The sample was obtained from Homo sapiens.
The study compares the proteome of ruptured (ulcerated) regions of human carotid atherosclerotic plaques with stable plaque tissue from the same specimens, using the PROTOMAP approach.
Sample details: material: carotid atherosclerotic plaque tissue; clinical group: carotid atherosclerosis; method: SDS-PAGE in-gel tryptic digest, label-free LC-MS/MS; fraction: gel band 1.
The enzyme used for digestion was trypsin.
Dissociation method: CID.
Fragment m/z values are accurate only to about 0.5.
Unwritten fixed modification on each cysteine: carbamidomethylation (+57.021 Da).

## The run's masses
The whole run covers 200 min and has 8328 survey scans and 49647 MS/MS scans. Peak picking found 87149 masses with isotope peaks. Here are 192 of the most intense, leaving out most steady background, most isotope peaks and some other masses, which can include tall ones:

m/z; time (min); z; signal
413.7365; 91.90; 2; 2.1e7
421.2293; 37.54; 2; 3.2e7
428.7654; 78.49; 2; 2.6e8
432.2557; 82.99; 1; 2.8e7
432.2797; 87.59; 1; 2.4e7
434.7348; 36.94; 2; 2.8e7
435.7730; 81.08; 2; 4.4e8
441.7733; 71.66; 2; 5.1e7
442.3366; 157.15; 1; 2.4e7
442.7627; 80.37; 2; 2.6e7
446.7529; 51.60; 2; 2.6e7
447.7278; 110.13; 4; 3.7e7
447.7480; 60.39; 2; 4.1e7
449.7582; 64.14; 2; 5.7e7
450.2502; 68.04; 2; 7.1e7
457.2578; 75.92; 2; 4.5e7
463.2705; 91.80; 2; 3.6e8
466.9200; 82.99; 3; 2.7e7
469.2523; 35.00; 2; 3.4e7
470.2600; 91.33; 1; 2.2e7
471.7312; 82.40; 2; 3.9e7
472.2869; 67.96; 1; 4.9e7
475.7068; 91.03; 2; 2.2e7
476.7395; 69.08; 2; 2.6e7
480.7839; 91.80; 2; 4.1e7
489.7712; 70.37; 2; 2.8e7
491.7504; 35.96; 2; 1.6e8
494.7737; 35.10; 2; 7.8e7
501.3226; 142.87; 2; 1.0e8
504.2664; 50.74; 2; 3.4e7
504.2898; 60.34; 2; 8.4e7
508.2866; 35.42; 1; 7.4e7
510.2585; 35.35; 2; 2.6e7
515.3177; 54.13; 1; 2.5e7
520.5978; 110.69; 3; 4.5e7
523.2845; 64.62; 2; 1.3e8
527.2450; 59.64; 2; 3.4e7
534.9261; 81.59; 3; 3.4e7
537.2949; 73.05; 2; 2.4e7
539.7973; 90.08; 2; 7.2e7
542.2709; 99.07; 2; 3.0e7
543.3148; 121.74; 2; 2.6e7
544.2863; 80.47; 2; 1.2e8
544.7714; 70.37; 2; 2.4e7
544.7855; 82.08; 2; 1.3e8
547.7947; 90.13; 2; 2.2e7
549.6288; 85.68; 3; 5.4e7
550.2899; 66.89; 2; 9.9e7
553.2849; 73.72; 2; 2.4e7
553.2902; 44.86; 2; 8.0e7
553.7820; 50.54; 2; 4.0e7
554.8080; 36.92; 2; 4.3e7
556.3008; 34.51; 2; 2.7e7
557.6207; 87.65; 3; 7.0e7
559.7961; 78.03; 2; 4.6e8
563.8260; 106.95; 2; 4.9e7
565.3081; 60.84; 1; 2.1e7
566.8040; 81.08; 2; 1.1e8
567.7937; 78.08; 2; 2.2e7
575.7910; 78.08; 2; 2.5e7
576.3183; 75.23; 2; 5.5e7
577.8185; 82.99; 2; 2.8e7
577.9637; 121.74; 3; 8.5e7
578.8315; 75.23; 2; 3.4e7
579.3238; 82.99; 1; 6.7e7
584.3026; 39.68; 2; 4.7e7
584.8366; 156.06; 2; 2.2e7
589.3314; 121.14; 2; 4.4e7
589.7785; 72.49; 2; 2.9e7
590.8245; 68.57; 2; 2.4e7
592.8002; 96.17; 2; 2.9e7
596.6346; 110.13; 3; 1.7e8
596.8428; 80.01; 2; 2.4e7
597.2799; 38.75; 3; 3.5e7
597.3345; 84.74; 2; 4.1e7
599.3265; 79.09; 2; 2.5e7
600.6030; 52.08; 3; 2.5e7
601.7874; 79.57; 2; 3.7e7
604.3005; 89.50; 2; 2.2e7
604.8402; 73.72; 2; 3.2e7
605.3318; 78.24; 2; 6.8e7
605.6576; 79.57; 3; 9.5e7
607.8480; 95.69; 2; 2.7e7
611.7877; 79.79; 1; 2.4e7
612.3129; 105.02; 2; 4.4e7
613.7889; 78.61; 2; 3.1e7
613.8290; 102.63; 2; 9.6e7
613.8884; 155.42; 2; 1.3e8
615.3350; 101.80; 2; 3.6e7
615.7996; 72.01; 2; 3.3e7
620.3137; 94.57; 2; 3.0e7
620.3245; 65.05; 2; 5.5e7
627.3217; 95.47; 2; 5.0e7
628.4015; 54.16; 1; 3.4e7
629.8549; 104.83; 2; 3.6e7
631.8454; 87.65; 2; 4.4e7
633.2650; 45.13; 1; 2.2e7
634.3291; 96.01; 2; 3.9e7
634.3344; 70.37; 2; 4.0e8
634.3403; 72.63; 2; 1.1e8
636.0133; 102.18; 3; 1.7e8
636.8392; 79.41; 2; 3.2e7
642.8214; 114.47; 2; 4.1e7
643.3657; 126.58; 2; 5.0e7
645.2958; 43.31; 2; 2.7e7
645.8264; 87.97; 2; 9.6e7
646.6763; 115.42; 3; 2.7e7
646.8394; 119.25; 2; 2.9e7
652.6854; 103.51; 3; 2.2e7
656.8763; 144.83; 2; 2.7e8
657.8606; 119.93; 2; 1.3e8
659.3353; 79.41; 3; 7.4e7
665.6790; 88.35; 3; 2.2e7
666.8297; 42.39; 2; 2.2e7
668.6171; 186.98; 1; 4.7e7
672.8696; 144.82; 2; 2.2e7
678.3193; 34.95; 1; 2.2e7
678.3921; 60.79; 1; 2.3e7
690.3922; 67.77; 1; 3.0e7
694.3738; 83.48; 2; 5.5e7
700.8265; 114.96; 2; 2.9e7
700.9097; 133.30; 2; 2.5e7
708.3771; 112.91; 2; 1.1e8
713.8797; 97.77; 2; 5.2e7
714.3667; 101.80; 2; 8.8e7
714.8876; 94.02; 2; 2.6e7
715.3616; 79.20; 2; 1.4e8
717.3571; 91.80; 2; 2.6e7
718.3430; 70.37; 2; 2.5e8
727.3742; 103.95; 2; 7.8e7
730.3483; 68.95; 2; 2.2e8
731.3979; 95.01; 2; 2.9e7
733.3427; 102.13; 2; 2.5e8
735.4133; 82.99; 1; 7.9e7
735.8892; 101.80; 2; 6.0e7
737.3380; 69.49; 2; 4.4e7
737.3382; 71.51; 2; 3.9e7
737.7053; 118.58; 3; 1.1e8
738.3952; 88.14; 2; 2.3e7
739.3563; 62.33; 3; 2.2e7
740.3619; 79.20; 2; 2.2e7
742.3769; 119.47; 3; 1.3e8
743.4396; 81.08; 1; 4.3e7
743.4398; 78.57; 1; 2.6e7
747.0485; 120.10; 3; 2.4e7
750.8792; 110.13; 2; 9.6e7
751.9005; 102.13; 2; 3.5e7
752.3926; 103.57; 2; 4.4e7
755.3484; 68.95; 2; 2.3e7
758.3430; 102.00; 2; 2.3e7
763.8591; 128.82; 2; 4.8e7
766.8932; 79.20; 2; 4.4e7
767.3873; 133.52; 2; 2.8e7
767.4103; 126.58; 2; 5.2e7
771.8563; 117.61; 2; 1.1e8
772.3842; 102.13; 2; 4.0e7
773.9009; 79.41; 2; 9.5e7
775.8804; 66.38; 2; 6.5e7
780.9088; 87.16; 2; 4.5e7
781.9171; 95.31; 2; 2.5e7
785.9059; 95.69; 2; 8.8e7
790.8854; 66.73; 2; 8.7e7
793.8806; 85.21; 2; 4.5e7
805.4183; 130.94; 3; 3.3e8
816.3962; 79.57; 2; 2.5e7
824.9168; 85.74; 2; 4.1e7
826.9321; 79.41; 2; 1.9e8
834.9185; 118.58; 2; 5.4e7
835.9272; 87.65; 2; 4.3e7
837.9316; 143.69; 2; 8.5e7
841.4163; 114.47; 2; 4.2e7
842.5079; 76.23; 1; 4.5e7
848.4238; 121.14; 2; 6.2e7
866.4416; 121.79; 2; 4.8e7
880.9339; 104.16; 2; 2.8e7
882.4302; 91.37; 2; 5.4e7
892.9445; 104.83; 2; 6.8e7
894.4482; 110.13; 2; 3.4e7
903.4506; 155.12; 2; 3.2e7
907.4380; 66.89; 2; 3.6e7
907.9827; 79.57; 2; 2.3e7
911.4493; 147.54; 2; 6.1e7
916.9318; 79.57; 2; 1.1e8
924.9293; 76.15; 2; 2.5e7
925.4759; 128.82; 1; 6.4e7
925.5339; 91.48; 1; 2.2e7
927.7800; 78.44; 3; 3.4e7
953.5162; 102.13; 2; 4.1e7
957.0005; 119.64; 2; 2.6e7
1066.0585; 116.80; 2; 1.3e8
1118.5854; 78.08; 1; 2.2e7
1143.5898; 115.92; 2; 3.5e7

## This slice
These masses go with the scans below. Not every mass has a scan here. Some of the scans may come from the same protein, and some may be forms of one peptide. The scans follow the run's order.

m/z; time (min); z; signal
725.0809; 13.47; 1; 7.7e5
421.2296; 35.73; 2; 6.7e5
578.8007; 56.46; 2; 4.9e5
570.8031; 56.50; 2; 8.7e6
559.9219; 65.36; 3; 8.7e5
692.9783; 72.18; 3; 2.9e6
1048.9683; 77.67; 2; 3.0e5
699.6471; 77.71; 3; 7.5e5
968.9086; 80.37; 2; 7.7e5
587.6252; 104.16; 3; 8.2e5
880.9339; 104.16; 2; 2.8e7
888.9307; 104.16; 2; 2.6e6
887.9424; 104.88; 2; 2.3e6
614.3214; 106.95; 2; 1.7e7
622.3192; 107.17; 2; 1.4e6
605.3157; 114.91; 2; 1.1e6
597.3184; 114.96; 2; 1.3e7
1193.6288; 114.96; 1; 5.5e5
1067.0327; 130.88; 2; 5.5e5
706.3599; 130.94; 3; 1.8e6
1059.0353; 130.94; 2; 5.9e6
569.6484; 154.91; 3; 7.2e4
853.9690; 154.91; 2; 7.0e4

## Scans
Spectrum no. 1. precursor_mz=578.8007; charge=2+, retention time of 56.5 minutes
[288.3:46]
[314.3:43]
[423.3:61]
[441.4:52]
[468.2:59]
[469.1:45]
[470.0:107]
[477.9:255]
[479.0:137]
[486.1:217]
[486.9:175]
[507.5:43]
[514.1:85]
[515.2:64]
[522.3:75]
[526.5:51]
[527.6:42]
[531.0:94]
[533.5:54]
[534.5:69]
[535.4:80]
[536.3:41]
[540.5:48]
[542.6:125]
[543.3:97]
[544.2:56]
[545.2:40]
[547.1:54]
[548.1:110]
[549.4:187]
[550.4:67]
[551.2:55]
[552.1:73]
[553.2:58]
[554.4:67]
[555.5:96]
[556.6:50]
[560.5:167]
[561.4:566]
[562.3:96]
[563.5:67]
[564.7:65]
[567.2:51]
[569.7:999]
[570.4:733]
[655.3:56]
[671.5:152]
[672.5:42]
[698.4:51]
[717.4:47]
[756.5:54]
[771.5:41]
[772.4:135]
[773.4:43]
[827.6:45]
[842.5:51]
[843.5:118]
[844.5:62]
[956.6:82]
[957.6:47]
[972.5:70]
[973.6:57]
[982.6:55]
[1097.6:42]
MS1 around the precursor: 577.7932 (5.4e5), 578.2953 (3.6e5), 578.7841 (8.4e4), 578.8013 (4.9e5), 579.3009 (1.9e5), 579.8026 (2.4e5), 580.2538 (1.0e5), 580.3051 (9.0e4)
Proposed peptide: ALEATTEH(+15.99)IR (confidence 0.75)
Interpreted peaks:
ion	m/z
y2	288.3
b3	314.3
y3-H2O	423.3
y3	441.4
y8-H2O²⁺	477.9
y9²⁺	543.3
parent-H2O²⁺	569.7
y5	671.5
y5 isotope	672.5
b7-H2O	698.4
y6	772.4
y6 isotope	773.4
y7	843.5
y7 isotope	844.5
y8	972.5
b9	982.6

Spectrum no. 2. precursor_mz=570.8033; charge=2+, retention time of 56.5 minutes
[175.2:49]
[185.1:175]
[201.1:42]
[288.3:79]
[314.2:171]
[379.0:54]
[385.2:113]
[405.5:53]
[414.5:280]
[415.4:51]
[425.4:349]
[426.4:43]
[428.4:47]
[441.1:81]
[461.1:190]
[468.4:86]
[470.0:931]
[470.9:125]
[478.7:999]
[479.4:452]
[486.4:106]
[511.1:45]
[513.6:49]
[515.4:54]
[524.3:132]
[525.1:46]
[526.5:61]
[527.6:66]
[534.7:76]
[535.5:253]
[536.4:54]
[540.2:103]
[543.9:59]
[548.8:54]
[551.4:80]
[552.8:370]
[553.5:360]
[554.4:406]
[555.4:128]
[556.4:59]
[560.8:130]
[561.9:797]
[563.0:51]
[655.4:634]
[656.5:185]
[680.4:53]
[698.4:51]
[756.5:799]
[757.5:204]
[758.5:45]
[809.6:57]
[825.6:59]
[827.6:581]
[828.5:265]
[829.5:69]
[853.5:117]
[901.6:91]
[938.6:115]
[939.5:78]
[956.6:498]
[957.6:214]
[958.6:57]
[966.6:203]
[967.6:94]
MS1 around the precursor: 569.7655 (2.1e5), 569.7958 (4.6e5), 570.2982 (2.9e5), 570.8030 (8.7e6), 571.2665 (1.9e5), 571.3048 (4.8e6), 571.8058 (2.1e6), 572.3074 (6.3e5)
Proposed peptide: ALEATTEHIR (confidence 0.99)
Interpreted peaks:
ion	m/z
y1	175.2
b2	185.1
y2	288.3
b3	314.2
y6²⁺	379.0
b4	385.2
y7²⁺	414.5
y3	425.4
y3 isotope	426.4
y8²⁺	478.7
b5	486.4
y9²⁺	535.5
y4	554.4
y4 isotope	555.4
parent-H2O²⁺	561.9
y5	655.4
y5 isotope	656.5
b7-H2O	698.4
y6	756.5
y6 isotope	757.5
y7-H2O	809.6
y7	827.6
y7 isotope	828.5
b8	853.5
y8-H2O or a9	938.6
y8	956.6
y8 isotope	957.6
b9	966.6
b9 isotope	967.6

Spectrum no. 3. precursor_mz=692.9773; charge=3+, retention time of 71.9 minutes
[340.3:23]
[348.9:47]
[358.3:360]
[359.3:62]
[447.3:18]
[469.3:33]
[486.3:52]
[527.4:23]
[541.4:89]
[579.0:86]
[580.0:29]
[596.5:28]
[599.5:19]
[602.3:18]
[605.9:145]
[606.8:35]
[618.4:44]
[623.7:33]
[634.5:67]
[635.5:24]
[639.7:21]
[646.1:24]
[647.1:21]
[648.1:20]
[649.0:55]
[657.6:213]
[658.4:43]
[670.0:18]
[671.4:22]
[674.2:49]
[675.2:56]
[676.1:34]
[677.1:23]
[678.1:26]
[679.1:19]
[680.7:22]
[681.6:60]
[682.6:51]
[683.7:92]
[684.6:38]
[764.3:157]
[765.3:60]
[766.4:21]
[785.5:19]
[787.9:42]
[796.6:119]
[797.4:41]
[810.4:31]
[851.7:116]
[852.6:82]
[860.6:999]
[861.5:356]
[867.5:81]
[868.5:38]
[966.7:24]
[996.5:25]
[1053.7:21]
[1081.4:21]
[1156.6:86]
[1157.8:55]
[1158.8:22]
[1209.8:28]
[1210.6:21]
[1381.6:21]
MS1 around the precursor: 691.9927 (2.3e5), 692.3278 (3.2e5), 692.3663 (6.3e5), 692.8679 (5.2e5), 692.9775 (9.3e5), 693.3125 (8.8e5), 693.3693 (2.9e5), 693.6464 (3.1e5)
Proposed peptide: RCESCAPGYEGNPIQPGGK (confidence 0.99)
Interpreted peaks:
ion	m/z
y4-H2O	340.3
y4	358.3
y4 isotope	359.3
y5-NH3	469.3
y5	486.3
b9²⁺	541.4
y6	599.5
b10²⁺	605.9
b11²⁺	634.5
y13²⁺	657.6
b5-H2O	675.2
b6	764.3
b6 isotope	765.3
b14²⁺	796.6
y8	810.4
b15-H2O²⁺	851.7
b15²⁺	860.6
y9	867.5
y9 isotope	868.5
y10	996.5
b9	1081.4
b12	1381.6

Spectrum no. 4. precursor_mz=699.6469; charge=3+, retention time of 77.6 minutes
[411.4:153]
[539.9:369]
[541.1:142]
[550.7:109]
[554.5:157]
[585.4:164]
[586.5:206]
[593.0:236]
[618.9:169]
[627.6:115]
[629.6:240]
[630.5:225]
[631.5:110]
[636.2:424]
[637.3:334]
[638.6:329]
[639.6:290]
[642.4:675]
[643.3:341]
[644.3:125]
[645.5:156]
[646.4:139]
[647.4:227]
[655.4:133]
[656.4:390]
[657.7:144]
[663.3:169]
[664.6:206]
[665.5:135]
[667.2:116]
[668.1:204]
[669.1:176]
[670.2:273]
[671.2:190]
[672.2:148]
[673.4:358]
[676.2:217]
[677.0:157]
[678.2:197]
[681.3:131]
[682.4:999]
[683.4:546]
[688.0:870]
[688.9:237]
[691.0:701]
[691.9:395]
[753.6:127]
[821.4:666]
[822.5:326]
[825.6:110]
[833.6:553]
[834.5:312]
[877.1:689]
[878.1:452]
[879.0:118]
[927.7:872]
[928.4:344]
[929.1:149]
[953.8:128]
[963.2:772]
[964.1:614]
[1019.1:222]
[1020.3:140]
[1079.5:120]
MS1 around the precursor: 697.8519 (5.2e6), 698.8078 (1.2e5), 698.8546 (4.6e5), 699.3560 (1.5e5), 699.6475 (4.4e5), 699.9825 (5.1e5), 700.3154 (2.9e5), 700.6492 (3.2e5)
Proposed peptide: ATATSCR(+14.02)PCPCPYIDASR (confidence 0.90)
Interpreted peaks:
ion	m/z
y7²⁺	411.4
y9²⁺	539.9
y15³⁺	618.9
b11²⁺	638.6
y16³⁺	642.4
y17³⁺	676.2
y12²⁺	753.6
y7	821.4
y7 isotope	822.5
b14²⁺	825.6
y13²⁺	833.6
y14²⁺	877.1
y15²⁺	927.7
y16²⁺	963.2

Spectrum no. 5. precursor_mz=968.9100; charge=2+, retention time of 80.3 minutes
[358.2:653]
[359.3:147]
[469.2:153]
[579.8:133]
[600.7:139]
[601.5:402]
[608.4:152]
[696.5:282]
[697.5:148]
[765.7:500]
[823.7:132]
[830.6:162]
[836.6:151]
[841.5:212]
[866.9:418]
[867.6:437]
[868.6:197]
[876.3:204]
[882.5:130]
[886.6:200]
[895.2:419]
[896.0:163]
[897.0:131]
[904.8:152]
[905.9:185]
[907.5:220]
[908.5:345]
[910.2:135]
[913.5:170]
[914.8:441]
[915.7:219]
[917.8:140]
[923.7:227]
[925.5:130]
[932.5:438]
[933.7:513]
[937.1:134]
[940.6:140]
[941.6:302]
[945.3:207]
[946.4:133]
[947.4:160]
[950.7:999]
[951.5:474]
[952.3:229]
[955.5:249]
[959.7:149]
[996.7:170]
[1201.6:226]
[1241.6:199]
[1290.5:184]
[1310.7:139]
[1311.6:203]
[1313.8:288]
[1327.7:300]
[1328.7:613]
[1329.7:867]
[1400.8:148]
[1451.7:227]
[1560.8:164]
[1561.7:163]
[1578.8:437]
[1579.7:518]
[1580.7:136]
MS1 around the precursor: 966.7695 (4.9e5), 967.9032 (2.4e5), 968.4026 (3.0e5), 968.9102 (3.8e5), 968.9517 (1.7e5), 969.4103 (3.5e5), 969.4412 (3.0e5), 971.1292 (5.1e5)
Against scan 3, the neutral mass is about 140.10 Da lighter. The peaks in common include scan 3's y4, y9 and y10. Moved by the same mass: scan 3's b9 to 941.6 (b8 here), b12 to 1241.6 (b11 here).
Proposed peptide: CESCAP(+15.99)GYEGNPIQPGGK (confidence 0.70)
Interpreted peaks:
ion	m/z
y4	358.2
y5-NH3	469.2
b5	608.4
y7	696.5
y7 isotope	697.5
y9	867.6
y9 isotope	868.6
a8	913.5
b8	941.6
y10	996.7
b11	1241.6
y13-H2O	1311.6
y13	1329.7
y14	1400.8
b13	1451.7
y15	1560.8
b14	1579.7
b14 isotope	1580.7

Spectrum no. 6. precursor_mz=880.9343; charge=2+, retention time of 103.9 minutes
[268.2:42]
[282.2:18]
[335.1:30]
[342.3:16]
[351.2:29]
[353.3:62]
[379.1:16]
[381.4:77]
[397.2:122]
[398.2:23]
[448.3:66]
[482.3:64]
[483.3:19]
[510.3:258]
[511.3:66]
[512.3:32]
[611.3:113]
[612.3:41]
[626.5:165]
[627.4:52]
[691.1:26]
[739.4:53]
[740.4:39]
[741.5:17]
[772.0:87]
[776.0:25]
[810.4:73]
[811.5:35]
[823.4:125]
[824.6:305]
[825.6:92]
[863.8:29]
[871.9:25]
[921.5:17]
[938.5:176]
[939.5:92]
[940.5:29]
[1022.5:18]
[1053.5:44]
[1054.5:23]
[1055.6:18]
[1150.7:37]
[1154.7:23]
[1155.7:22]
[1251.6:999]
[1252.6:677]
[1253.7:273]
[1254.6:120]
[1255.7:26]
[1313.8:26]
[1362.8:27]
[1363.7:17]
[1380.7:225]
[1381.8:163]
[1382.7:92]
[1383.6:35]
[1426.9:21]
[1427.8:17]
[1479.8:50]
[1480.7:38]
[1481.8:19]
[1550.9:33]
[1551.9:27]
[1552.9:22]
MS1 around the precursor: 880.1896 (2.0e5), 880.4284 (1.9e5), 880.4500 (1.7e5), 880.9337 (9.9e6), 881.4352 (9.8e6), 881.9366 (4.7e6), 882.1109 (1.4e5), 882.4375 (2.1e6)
Proposed peptide: LPAVEPTDQAQYLCR (confidence 0.99)
Interpreted peaks:
ion	m/z
b3	282.2
y2	335.1
a4	353.3
b4	381.4
y3	448.3
a5	482.3
b5	510.3
b5 isotope	511.3
y4	611.3
y4 isotope	612.3
y10²⁺	626.5
y11²⁺	691.1
y5	739.4
y13²⁺	776.0
y6	810.4
y6 isotope	811.5
b8	823.4
y14²⁺	824.6
parent-H2O²⁺	871.9
y7	938.5
y7 isotope	939.5
b10	1022.5
y8	1053.5
y8 isotope	1054.5
b11	1150.7
y9	1154.7
y10	1251.6
y10 isotope	1252.6
b12	1313.8
y11-H2O	1362.8
y11	1380.7
y11 isotope	1381.8
b13	1426.9
b13 isotope	1427.8
y12	1479.8
y12 isotope	1480.7
y13	1550.9
y13 isotope	1551.9

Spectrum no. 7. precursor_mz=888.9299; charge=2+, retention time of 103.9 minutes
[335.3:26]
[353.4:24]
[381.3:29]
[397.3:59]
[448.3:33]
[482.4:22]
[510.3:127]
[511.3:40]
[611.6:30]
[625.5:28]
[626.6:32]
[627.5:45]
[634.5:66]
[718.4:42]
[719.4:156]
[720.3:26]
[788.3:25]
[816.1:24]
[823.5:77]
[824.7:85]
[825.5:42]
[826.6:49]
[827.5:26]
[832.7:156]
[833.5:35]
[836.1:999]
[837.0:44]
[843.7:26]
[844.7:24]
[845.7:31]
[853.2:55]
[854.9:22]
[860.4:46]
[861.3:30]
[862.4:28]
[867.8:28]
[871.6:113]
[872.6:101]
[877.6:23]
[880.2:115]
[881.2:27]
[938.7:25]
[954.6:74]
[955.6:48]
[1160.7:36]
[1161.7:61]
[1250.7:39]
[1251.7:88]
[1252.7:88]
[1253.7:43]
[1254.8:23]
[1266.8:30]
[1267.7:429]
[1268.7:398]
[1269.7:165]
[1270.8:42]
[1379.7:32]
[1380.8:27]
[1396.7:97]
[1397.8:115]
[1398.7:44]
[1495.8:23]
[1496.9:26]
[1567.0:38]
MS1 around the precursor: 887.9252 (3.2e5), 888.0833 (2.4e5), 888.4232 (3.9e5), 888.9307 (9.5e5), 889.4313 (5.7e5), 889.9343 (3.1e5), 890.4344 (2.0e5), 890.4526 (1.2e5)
Proposed peptide: not identified

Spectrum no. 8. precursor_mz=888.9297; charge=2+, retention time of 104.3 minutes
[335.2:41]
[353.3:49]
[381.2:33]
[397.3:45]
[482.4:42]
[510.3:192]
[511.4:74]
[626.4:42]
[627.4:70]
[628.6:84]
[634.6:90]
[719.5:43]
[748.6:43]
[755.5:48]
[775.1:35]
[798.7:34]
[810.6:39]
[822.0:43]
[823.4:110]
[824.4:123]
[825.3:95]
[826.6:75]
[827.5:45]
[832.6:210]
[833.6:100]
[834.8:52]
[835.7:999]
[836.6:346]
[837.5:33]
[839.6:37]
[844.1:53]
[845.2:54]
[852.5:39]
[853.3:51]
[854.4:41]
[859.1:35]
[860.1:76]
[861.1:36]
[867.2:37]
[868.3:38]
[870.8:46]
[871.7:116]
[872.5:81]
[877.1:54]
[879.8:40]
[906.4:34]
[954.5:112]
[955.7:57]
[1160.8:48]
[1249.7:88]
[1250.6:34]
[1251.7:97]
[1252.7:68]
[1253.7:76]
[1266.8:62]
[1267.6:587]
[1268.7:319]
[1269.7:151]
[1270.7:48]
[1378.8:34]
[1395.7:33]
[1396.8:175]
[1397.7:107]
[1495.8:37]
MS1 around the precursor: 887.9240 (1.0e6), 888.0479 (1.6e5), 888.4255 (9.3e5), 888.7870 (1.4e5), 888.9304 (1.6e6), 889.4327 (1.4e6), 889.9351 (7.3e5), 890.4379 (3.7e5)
Proposed peptide: no reliable match

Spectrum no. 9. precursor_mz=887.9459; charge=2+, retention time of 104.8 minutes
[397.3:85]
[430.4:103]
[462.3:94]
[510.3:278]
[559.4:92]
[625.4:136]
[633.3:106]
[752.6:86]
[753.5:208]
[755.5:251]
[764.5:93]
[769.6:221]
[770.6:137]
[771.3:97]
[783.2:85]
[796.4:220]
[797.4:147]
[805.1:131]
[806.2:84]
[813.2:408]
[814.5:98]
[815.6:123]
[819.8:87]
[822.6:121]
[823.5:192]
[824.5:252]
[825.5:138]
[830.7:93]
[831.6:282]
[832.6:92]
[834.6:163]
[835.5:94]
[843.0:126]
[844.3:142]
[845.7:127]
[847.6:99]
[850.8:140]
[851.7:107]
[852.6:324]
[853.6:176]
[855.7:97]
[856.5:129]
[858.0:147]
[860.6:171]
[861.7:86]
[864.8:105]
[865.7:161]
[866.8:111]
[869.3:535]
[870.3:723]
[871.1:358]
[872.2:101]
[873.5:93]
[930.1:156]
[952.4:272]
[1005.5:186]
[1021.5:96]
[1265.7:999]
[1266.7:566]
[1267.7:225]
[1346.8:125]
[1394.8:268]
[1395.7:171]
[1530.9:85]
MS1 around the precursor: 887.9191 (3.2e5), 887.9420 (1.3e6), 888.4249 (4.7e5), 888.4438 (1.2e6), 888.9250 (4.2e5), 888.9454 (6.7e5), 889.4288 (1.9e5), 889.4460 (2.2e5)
Against scan 6, this peptide measures about 14.02 Da heavier. Recurring here: that scan's b5 and b8. Moved by the same mass: that scan's y3 to 462.3, y4 to 625.4, y5 to 753.5, y6 to 824.5, y7 to 952.4.
Proposed peptide: LPAVEPTDQAQYLCR(+14.02) (confidence 0.85)
Interpreted peaks:
ion	m/z
y3	462.3
b5	510.3
y4	625.4
y5	753.5
y13²⁺	783.2
b8	823.5
y6	824.5
y6 isotope	825.5
y14²⁺	831.6
y7	952.4
b10-NH3	1005.5
y10	1265.7
y10 isotope	1266.7
y11	1394.8
y11 isotope	1395.7

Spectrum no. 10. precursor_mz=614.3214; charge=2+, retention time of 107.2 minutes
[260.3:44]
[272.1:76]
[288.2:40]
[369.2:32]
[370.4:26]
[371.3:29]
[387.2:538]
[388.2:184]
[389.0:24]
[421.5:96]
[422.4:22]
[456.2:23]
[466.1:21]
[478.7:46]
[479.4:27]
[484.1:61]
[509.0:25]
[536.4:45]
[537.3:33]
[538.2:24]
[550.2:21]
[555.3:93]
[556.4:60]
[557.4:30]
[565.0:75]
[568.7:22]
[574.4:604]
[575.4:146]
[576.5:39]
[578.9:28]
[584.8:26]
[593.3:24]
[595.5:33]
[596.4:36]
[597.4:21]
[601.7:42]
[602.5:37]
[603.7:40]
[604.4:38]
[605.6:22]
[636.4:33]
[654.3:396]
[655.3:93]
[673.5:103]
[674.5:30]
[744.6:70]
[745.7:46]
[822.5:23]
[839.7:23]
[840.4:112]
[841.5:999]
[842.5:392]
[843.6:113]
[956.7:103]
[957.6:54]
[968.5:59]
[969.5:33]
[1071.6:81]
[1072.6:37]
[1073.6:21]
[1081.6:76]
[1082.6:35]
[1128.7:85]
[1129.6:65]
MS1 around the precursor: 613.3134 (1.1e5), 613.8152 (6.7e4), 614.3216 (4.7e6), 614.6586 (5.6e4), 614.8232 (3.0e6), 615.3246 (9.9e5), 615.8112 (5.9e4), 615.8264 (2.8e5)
Proposed peptide: VGDDPAVWQLK (confidence 0.99)
Interpreted peaks:
ion	m/z
y2	260.3
b3	272.1
b4-H2O	369.2
y3-NH3	371.3
b4	387.2
y7²⁺	421.5
b6	555.3
y4	574.4
y4 isotope	575.4
b7-H2O	636.4
b7	654.3
b7 isotope	655.3
y5	673.5
y5 isotope	674.5
y6	744.6
b8-H2O	822.5
b8	840.4
y7	841.5
y7 isotope	842.5
y8	956.7
y8 isotope	957.6
b9	968.5
b9 isotope	969.5
y9	1071.6
y9 isotope	1072.6
b10	1081.6
b10 isotope	1082.6
y10	1128.7
y10 isotope	1129.6

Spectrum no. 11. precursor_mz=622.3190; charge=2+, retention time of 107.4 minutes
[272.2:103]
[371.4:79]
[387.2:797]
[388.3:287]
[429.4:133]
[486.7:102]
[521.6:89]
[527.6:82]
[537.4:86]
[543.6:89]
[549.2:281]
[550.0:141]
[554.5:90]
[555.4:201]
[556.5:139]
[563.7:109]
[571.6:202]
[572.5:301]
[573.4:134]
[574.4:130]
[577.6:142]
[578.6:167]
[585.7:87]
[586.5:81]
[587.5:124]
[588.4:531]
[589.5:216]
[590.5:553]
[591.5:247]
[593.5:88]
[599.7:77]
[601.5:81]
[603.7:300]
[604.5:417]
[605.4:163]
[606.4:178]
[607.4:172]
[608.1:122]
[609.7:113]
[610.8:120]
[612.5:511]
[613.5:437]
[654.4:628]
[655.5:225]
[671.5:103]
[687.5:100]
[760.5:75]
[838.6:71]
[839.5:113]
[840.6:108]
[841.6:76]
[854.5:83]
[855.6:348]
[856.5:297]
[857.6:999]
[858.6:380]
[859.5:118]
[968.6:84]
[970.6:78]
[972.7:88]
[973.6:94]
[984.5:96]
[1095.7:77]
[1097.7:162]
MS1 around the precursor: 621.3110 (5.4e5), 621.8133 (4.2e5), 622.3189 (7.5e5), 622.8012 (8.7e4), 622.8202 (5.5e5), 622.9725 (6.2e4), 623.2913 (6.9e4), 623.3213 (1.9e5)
Compared with scan 10, this peptide measures about 16.00 Da heavier. Recurring here: scan 10's b3, b4, b6 and b7. Shifted by that mass: that scan's b9 to 984.5, b10 to 1097.7, y4 to 590.5, y6 to 760.5, y7 to 857.6.
Proposed peptide: VGDDPAVW(+15.99)QLK (confidence 0.90)
Interpreted peaks:
ion	m/z
b3	272.2
y3-NH3	371.4
b4	387.2
y7²⁺	429.4
b6-H2O	537.4
b6	555.4
y4-H2O	572.5
y4	590.5
y4 isotope	591.5
b7	654.4
b7 isotope	655.5
y6	760.5
b8-H2O	838.6
y7	857.6
y7 isotope	858.6
y8	972.7
b9	984.5
b10	1097.7

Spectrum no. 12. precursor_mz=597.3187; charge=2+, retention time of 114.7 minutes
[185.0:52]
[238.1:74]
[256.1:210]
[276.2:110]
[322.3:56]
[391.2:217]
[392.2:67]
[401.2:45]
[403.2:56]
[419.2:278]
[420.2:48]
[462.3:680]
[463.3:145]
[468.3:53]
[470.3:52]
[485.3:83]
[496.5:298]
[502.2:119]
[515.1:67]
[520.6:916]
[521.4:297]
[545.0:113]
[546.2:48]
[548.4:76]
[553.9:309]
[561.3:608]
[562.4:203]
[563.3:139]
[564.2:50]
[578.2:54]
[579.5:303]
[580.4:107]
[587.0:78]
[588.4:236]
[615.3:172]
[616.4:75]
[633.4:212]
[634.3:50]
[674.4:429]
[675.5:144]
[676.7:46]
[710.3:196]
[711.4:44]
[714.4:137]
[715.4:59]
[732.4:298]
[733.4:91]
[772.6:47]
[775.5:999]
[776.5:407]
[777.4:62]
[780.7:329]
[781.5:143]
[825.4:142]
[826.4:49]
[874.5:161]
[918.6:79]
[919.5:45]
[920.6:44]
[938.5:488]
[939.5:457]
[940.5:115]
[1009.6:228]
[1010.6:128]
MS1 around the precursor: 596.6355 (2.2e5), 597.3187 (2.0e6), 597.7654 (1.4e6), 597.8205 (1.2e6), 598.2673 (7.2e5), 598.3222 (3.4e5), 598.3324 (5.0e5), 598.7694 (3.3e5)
Proposed peptide: SPAYTLVWTR (confidence 0.99)
Interpreted peaks:
ion	m/z
b2	185.0
b3-H2O	238.1
b3	256.1
y2	276.2
a4	391.2
b4-H2O	401.2
b4	419.2
b4 isotope	420.2
y3	462.3
y3 isotope	463.3
y8-H2O²⁺	496.5
b5-H2O	502.2
y9²⁺	553.9
y4	561.3
y4 isotope	562.4
parent-H2O²⁺	588.4
b6-H2O	615.3
b6-H2O isotope	616.4
b6	633.4
b6 isotope	634.3
y5	674.4
y5 isotope	675.5
b7-H2O	714.4
b7	732.4
b7 isotope	733.4
y6	775.5
y6 isotope	776.5
b8	918.6
b8 isotope	919.5
y7	938.5
y8	1009.6
y8 isotope	1010.6

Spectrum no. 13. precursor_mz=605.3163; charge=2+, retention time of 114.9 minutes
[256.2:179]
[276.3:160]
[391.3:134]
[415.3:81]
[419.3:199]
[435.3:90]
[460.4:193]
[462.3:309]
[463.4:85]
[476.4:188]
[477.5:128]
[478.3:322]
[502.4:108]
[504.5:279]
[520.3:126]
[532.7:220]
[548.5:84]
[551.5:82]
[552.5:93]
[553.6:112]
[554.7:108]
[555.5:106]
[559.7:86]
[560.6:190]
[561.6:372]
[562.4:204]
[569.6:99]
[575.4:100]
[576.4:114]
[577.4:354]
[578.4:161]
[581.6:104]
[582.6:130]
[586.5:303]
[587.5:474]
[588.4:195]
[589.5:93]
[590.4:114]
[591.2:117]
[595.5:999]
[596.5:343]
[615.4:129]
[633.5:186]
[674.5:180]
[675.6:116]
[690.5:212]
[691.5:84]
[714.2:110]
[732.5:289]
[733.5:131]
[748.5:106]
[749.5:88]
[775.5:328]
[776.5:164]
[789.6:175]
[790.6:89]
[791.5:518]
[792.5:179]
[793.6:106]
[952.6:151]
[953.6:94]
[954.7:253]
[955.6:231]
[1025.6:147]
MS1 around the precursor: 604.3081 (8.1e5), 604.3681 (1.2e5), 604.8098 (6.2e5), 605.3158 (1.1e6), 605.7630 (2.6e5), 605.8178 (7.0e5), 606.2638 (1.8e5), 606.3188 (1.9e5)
Compared with scan 12, this peptide measures about 16.00 Da heavier. Shared peaks include scan 12's b3, b4, b6, b7 and y2. Moved by the same mass: scan 12's y3 to 478.3, y4 to 577.4, y5 to 690.5, y6 to 791.5, y7 to 954.7.
Proposed peptide: SPAYTLVW(+15.99)TR (confidence 0.75)
Interpreted peaks:
ion	m/z
b3	256.2
y2	276.3
a4	391.3
b4	419.3
y3-H2O	460.4
y3	478.3
b5-H2O	502.4
b5	520.3
y4	577.4
y4 isotope	578.4
b6-H2O	615.4
b6	633.5
y5	690.5
y5 isotope	691.5
b7	732.5
b7 isotope	733.5
y6	791.5
y6 isotope	792.5
y7	954.7
y8	1025.6

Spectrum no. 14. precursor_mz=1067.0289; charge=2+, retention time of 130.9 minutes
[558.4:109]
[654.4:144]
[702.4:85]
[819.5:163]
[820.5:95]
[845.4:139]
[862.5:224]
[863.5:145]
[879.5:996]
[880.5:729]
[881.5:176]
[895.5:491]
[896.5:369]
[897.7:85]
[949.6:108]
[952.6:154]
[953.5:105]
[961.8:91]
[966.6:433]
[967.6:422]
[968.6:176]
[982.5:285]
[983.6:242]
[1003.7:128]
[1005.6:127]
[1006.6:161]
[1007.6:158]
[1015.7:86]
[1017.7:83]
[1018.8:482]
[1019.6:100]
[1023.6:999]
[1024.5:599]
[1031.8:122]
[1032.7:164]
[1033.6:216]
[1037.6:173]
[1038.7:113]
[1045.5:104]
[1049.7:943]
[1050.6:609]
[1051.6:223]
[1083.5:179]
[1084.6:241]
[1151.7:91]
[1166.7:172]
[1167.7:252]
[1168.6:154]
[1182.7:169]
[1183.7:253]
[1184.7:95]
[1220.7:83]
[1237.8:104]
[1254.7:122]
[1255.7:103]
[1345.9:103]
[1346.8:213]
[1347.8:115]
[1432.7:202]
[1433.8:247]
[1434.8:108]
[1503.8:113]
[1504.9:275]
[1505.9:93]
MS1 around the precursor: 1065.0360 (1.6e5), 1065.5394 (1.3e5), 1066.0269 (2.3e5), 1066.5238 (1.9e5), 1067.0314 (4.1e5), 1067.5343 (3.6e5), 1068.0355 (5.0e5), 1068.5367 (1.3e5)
Proposed peptide: unassigned

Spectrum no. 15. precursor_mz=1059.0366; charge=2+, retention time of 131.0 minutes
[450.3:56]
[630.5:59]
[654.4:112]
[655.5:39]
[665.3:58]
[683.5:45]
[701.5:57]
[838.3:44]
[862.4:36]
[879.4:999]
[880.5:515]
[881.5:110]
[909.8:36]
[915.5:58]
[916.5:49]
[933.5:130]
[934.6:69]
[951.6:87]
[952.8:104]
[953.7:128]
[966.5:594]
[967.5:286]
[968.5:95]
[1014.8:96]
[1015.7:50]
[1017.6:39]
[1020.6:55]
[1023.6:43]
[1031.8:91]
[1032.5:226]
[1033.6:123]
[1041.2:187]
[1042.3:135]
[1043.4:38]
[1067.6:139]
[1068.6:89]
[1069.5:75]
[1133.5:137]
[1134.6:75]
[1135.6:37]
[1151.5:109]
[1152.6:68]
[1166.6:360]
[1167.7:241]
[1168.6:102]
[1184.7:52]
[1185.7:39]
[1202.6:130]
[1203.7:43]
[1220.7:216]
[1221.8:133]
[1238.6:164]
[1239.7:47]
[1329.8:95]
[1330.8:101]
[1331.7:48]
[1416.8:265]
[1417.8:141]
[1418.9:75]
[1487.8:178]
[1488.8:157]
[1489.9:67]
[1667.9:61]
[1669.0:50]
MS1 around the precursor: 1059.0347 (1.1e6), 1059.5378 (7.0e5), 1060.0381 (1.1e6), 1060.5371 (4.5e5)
Proposed peptide: VISSGSVASYVTSPQGFQFR (confidence 0.99)
Interpreted peaks:
ion	m/z
y3	450.3
b7	630.5
y5	654.4
y5 isotope	655.5
y11²⁺	665.3
b8-H2O	683.5
b8	701.5
y7-NH3	862.4
y7	879.4
y7 isotope	880.5
b10-H2O	933.5
b10-H2O isotope	934.6
b10	951.6
y8	966.5
y8 isotope	967.5
b11-H2O	1032.5
b11-H2O isotope	1033.6
y9	1067.6
y9 isotope	1068.6
y10	1166.6
y10 isotope	1167.7
b13-H2O	1220.7
b13-H2O isotope	1221.8
b13	1238.6
b13 isotope	1239.7
y11	1329.8
y12	1416.8
y12 isotope	1417.8
y13	1487.8
y13 isotope	1488.8
b17	1667.9
b17 isotope	1669.0

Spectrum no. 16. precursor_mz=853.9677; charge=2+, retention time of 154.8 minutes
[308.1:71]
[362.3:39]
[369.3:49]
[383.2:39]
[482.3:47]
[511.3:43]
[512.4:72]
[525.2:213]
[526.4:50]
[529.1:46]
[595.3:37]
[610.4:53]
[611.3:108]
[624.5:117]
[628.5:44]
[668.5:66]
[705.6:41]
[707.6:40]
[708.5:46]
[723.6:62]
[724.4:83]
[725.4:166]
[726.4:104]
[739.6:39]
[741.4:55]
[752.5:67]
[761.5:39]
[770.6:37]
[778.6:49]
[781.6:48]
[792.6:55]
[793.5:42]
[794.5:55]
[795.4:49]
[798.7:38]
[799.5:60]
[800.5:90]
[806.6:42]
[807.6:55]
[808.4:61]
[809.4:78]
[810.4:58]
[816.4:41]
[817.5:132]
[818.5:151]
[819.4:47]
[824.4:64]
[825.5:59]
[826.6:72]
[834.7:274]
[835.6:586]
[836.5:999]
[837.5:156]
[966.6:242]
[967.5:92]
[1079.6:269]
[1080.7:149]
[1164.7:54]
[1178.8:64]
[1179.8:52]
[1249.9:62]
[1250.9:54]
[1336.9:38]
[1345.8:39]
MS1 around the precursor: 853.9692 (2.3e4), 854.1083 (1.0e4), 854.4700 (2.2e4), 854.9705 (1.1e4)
Proposed peptide: QSLEAVLIQTVYNTK (confidence 0.99)
Interpreted peaks:
ion	m/z
y3	362.3
b5-H2O	511.3
b5-NH3	512.4
y4	525.2
y4 isotope	526.4
b6-H2O	610.4
b6-NH3	611.3
y5	624.5
b6	628.5
b7-H2O	723.6
b7-NH3	724.4
y6	725.4
b7	741.4
b8-H2O	836.5
y8	966.6
y8 isotope	967.5
y9	1079.6
y9 isotope	1080.7
b11-H2O	1164.7
y10	1178.8
y10 isotope	1179.8
y11	1249.9
y11 isotope	1250.9
b12	1345.8

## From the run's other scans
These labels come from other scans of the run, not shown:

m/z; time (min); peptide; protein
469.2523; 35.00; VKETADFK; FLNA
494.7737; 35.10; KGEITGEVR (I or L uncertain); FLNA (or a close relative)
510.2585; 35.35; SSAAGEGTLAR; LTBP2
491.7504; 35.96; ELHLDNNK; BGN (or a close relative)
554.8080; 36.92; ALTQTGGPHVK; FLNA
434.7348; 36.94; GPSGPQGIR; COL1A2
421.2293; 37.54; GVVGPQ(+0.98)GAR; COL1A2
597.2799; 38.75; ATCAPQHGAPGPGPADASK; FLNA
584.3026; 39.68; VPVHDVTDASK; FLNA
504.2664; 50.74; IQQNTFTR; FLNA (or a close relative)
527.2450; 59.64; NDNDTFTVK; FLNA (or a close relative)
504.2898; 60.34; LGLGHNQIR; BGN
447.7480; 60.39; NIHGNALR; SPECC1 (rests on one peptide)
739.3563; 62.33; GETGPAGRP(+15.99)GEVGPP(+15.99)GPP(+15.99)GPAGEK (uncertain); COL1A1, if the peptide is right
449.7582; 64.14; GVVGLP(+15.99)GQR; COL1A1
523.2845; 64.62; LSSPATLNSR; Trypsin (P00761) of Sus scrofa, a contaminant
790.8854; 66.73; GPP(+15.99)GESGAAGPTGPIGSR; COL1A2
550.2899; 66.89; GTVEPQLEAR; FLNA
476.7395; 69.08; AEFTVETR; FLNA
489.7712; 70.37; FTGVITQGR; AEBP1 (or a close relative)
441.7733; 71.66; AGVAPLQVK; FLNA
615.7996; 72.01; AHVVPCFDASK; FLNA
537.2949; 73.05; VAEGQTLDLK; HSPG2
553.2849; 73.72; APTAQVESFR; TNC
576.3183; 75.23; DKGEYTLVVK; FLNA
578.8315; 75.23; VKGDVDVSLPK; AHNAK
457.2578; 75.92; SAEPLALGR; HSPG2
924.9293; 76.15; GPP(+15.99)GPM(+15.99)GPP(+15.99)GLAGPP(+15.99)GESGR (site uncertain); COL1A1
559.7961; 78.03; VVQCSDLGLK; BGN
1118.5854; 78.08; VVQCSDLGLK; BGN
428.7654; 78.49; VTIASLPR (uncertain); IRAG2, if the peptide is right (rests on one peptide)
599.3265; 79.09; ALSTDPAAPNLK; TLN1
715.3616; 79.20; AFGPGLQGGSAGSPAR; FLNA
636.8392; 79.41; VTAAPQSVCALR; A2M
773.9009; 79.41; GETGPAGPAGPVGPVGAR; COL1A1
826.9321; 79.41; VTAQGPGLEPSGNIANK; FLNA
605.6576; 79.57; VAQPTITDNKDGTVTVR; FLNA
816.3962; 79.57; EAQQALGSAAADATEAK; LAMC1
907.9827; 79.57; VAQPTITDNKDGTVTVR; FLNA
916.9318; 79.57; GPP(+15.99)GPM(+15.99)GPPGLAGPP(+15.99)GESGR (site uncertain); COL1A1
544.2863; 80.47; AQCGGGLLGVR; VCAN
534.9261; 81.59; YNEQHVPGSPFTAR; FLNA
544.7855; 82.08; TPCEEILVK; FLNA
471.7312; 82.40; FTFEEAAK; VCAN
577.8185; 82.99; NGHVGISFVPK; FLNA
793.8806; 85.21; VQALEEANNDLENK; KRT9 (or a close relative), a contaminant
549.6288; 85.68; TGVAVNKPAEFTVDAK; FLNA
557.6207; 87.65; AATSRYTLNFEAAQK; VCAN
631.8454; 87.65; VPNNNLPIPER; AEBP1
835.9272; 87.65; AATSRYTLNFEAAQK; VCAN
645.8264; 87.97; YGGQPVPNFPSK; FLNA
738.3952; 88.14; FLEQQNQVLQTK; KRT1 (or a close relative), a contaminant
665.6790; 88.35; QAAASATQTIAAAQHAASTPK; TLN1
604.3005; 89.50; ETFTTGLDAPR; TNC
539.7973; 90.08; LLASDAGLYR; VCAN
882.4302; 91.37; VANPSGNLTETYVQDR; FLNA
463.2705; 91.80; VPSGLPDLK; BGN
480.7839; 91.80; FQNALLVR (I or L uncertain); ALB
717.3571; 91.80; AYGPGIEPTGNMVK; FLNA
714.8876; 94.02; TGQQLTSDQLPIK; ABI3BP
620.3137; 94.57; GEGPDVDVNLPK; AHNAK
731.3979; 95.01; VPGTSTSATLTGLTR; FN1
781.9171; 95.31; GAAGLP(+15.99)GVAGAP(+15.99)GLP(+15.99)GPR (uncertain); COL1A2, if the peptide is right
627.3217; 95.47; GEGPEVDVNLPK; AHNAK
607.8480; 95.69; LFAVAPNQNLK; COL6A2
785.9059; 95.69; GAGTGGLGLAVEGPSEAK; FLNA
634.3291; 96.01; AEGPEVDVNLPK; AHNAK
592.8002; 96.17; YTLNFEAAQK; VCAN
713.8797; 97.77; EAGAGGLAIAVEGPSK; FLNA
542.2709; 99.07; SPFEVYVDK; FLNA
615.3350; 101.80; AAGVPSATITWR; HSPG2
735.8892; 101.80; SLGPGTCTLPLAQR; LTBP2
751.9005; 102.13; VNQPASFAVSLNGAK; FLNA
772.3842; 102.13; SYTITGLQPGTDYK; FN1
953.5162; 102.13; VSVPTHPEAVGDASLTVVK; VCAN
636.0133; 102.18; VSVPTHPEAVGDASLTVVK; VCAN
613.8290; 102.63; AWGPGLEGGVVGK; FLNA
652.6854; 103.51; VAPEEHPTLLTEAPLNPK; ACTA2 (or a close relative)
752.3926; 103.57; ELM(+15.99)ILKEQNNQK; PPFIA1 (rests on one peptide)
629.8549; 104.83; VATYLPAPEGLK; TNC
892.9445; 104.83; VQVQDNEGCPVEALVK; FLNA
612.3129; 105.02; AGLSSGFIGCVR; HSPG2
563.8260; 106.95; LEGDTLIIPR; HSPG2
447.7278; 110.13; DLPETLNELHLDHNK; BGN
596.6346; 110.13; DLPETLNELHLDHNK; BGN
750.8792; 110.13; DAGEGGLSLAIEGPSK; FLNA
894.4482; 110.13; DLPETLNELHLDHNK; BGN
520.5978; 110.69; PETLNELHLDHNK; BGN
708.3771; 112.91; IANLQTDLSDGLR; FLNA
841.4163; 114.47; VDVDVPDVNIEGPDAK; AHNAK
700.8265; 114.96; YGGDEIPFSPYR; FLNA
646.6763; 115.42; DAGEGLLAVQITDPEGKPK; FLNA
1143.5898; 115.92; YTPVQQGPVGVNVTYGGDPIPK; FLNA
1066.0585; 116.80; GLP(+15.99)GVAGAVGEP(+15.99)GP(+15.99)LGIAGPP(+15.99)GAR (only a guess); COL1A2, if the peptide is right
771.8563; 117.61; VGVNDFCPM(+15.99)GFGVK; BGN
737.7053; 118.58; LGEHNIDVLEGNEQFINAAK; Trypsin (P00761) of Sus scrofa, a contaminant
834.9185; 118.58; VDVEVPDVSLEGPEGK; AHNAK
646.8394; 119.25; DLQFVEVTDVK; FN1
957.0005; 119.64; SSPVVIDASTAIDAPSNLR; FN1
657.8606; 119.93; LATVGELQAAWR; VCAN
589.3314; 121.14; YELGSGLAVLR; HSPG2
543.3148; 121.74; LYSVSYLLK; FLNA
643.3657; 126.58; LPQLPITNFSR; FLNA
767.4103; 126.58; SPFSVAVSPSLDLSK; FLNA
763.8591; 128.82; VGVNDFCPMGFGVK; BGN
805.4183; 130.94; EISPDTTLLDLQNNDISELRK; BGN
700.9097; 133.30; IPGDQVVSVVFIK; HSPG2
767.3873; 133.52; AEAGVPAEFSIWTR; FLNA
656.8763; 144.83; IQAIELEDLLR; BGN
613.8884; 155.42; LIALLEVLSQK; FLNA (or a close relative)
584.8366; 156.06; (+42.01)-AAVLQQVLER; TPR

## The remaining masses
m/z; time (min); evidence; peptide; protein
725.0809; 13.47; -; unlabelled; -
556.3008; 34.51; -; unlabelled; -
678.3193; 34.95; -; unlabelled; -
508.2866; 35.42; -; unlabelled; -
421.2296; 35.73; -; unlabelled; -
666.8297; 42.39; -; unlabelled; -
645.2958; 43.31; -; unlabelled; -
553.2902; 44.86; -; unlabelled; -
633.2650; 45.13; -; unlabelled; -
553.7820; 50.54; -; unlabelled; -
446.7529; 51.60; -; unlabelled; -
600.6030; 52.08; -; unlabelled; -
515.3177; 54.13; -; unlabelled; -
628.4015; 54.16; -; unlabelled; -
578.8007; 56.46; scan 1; ALEATTEH(+15.99)IR (uncertain); TLN1, if the peptide is right
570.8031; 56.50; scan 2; ALEATTEHIR; TLN1
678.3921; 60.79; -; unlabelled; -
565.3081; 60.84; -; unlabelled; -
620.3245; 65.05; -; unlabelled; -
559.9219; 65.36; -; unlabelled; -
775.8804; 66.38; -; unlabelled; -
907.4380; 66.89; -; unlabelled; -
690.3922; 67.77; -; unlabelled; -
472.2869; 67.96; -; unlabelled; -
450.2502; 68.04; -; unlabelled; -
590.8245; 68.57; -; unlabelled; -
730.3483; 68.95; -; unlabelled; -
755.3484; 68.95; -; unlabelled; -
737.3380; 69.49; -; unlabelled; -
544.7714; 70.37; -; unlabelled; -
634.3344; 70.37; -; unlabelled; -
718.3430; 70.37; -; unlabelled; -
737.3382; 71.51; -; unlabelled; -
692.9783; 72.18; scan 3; RCESCAPGYEGNPIQPGGK; HSPG2
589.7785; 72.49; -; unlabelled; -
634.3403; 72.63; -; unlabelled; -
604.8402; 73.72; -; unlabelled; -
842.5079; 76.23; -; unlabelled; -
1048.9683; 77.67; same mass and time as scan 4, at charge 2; ATATSCR(+14.02)PCPCPYIDASR; HSPG2
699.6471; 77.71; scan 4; ATATSCR(+14.02)PCPCPYIDASR; HSPG2
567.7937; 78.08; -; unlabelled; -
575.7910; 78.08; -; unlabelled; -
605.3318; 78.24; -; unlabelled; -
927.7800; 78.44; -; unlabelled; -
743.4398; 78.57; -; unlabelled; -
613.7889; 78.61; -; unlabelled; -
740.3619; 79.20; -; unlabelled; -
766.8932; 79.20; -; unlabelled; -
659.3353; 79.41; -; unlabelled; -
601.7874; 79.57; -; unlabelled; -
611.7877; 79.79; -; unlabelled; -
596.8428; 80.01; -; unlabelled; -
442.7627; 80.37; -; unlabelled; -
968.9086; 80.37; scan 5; CESCAP(+15.99)GYEGNPIQPGGK (uncertain); HSPG2, if the peptide is right
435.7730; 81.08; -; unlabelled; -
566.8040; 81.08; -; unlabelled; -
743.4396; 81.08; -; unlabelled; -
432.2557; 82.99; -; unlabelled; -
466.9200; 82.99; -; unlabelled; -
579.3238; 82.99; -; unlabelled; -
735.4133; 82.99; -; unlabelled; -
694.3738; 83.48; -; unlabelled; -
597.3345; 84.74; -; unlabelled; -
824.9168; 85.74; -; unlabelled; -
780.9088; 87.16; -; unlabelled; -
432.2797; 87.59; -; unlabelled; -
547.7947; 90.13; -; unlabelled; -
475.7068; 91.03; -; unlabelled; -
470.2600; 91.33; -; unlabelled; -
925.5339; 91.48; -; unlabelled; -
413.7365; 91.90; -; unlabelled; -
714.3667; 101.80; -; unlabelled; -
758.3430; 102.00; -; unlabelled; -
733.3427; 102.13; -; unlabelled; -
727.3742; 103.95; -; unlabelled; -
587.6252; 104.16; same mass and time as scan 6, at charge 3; LPAVEPTDQAQYLCR; HSPG2
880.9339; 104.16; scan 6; LPAVEPTDQAQYLCR; HSPG2
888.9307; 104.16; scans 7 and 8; unlabelled; -
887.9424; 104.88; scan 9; LPAVEPTDQAQYLCR(+14.02); HSPG2
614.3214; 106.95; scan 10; VGDDPAVWQLK; TLN1
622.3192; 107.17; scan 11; VGDDPAVW(+15.99)QLK; TLN1
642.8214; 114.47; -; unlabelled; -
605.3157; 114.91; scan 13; SPAYTLVW(+15.99)TR (uncertain); HSPG2, if the peptide is right
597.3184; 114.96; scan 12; SPAYTLVWTR; HSPG2
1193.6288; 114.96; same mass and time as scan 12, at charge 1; SPAYTLVWTR; HSPG2
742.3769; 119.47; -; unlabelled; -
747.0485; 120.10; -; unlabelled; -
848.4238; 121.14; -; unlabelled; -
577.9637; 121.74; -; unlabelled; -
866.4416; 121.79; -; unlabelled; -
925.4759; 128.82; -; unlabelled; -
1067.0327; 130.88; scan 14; unlabelled; -
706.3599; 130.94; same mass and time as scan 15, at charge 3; VISSGSVASYVTSPQGFQFR; HSPG2
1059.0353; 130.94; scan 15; VISSGSVASYVTSPQGFQFR; HSPG2
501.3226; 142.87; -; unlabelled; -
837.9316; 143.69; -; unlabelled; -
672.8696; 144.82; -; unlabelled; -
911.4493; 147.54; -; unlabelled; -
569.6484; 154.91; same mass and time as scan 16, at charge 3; QSLEAVLIQTVYNTK; HSPG2
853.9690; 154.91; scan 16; QSLEAVLIQTVYNTK; HSPG2
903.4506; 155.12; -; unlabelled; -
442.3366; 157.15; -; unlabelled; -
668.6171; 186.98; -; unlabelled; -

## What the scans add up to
- Scans 2, 10 and 11: 2 peptides of Talin-1 (TLN1, Q9Y490). These scans cover residues 2105-2115 and 2145-2154 of its 2541 residues. Scan 1 may belong here too.
- Scans 3, 4, 6, 9, 12, 15 and 16: 6 peptides of Basement membrane-specific heparan sulfate proteoglycan core protein (HSPG2, P98160). These scans cover residues 168-187, 687-701, 806-823, 850-868, 1799-1808 and 1920-1934 of its 4391 residues. Scans 5 and 13 may belong here too.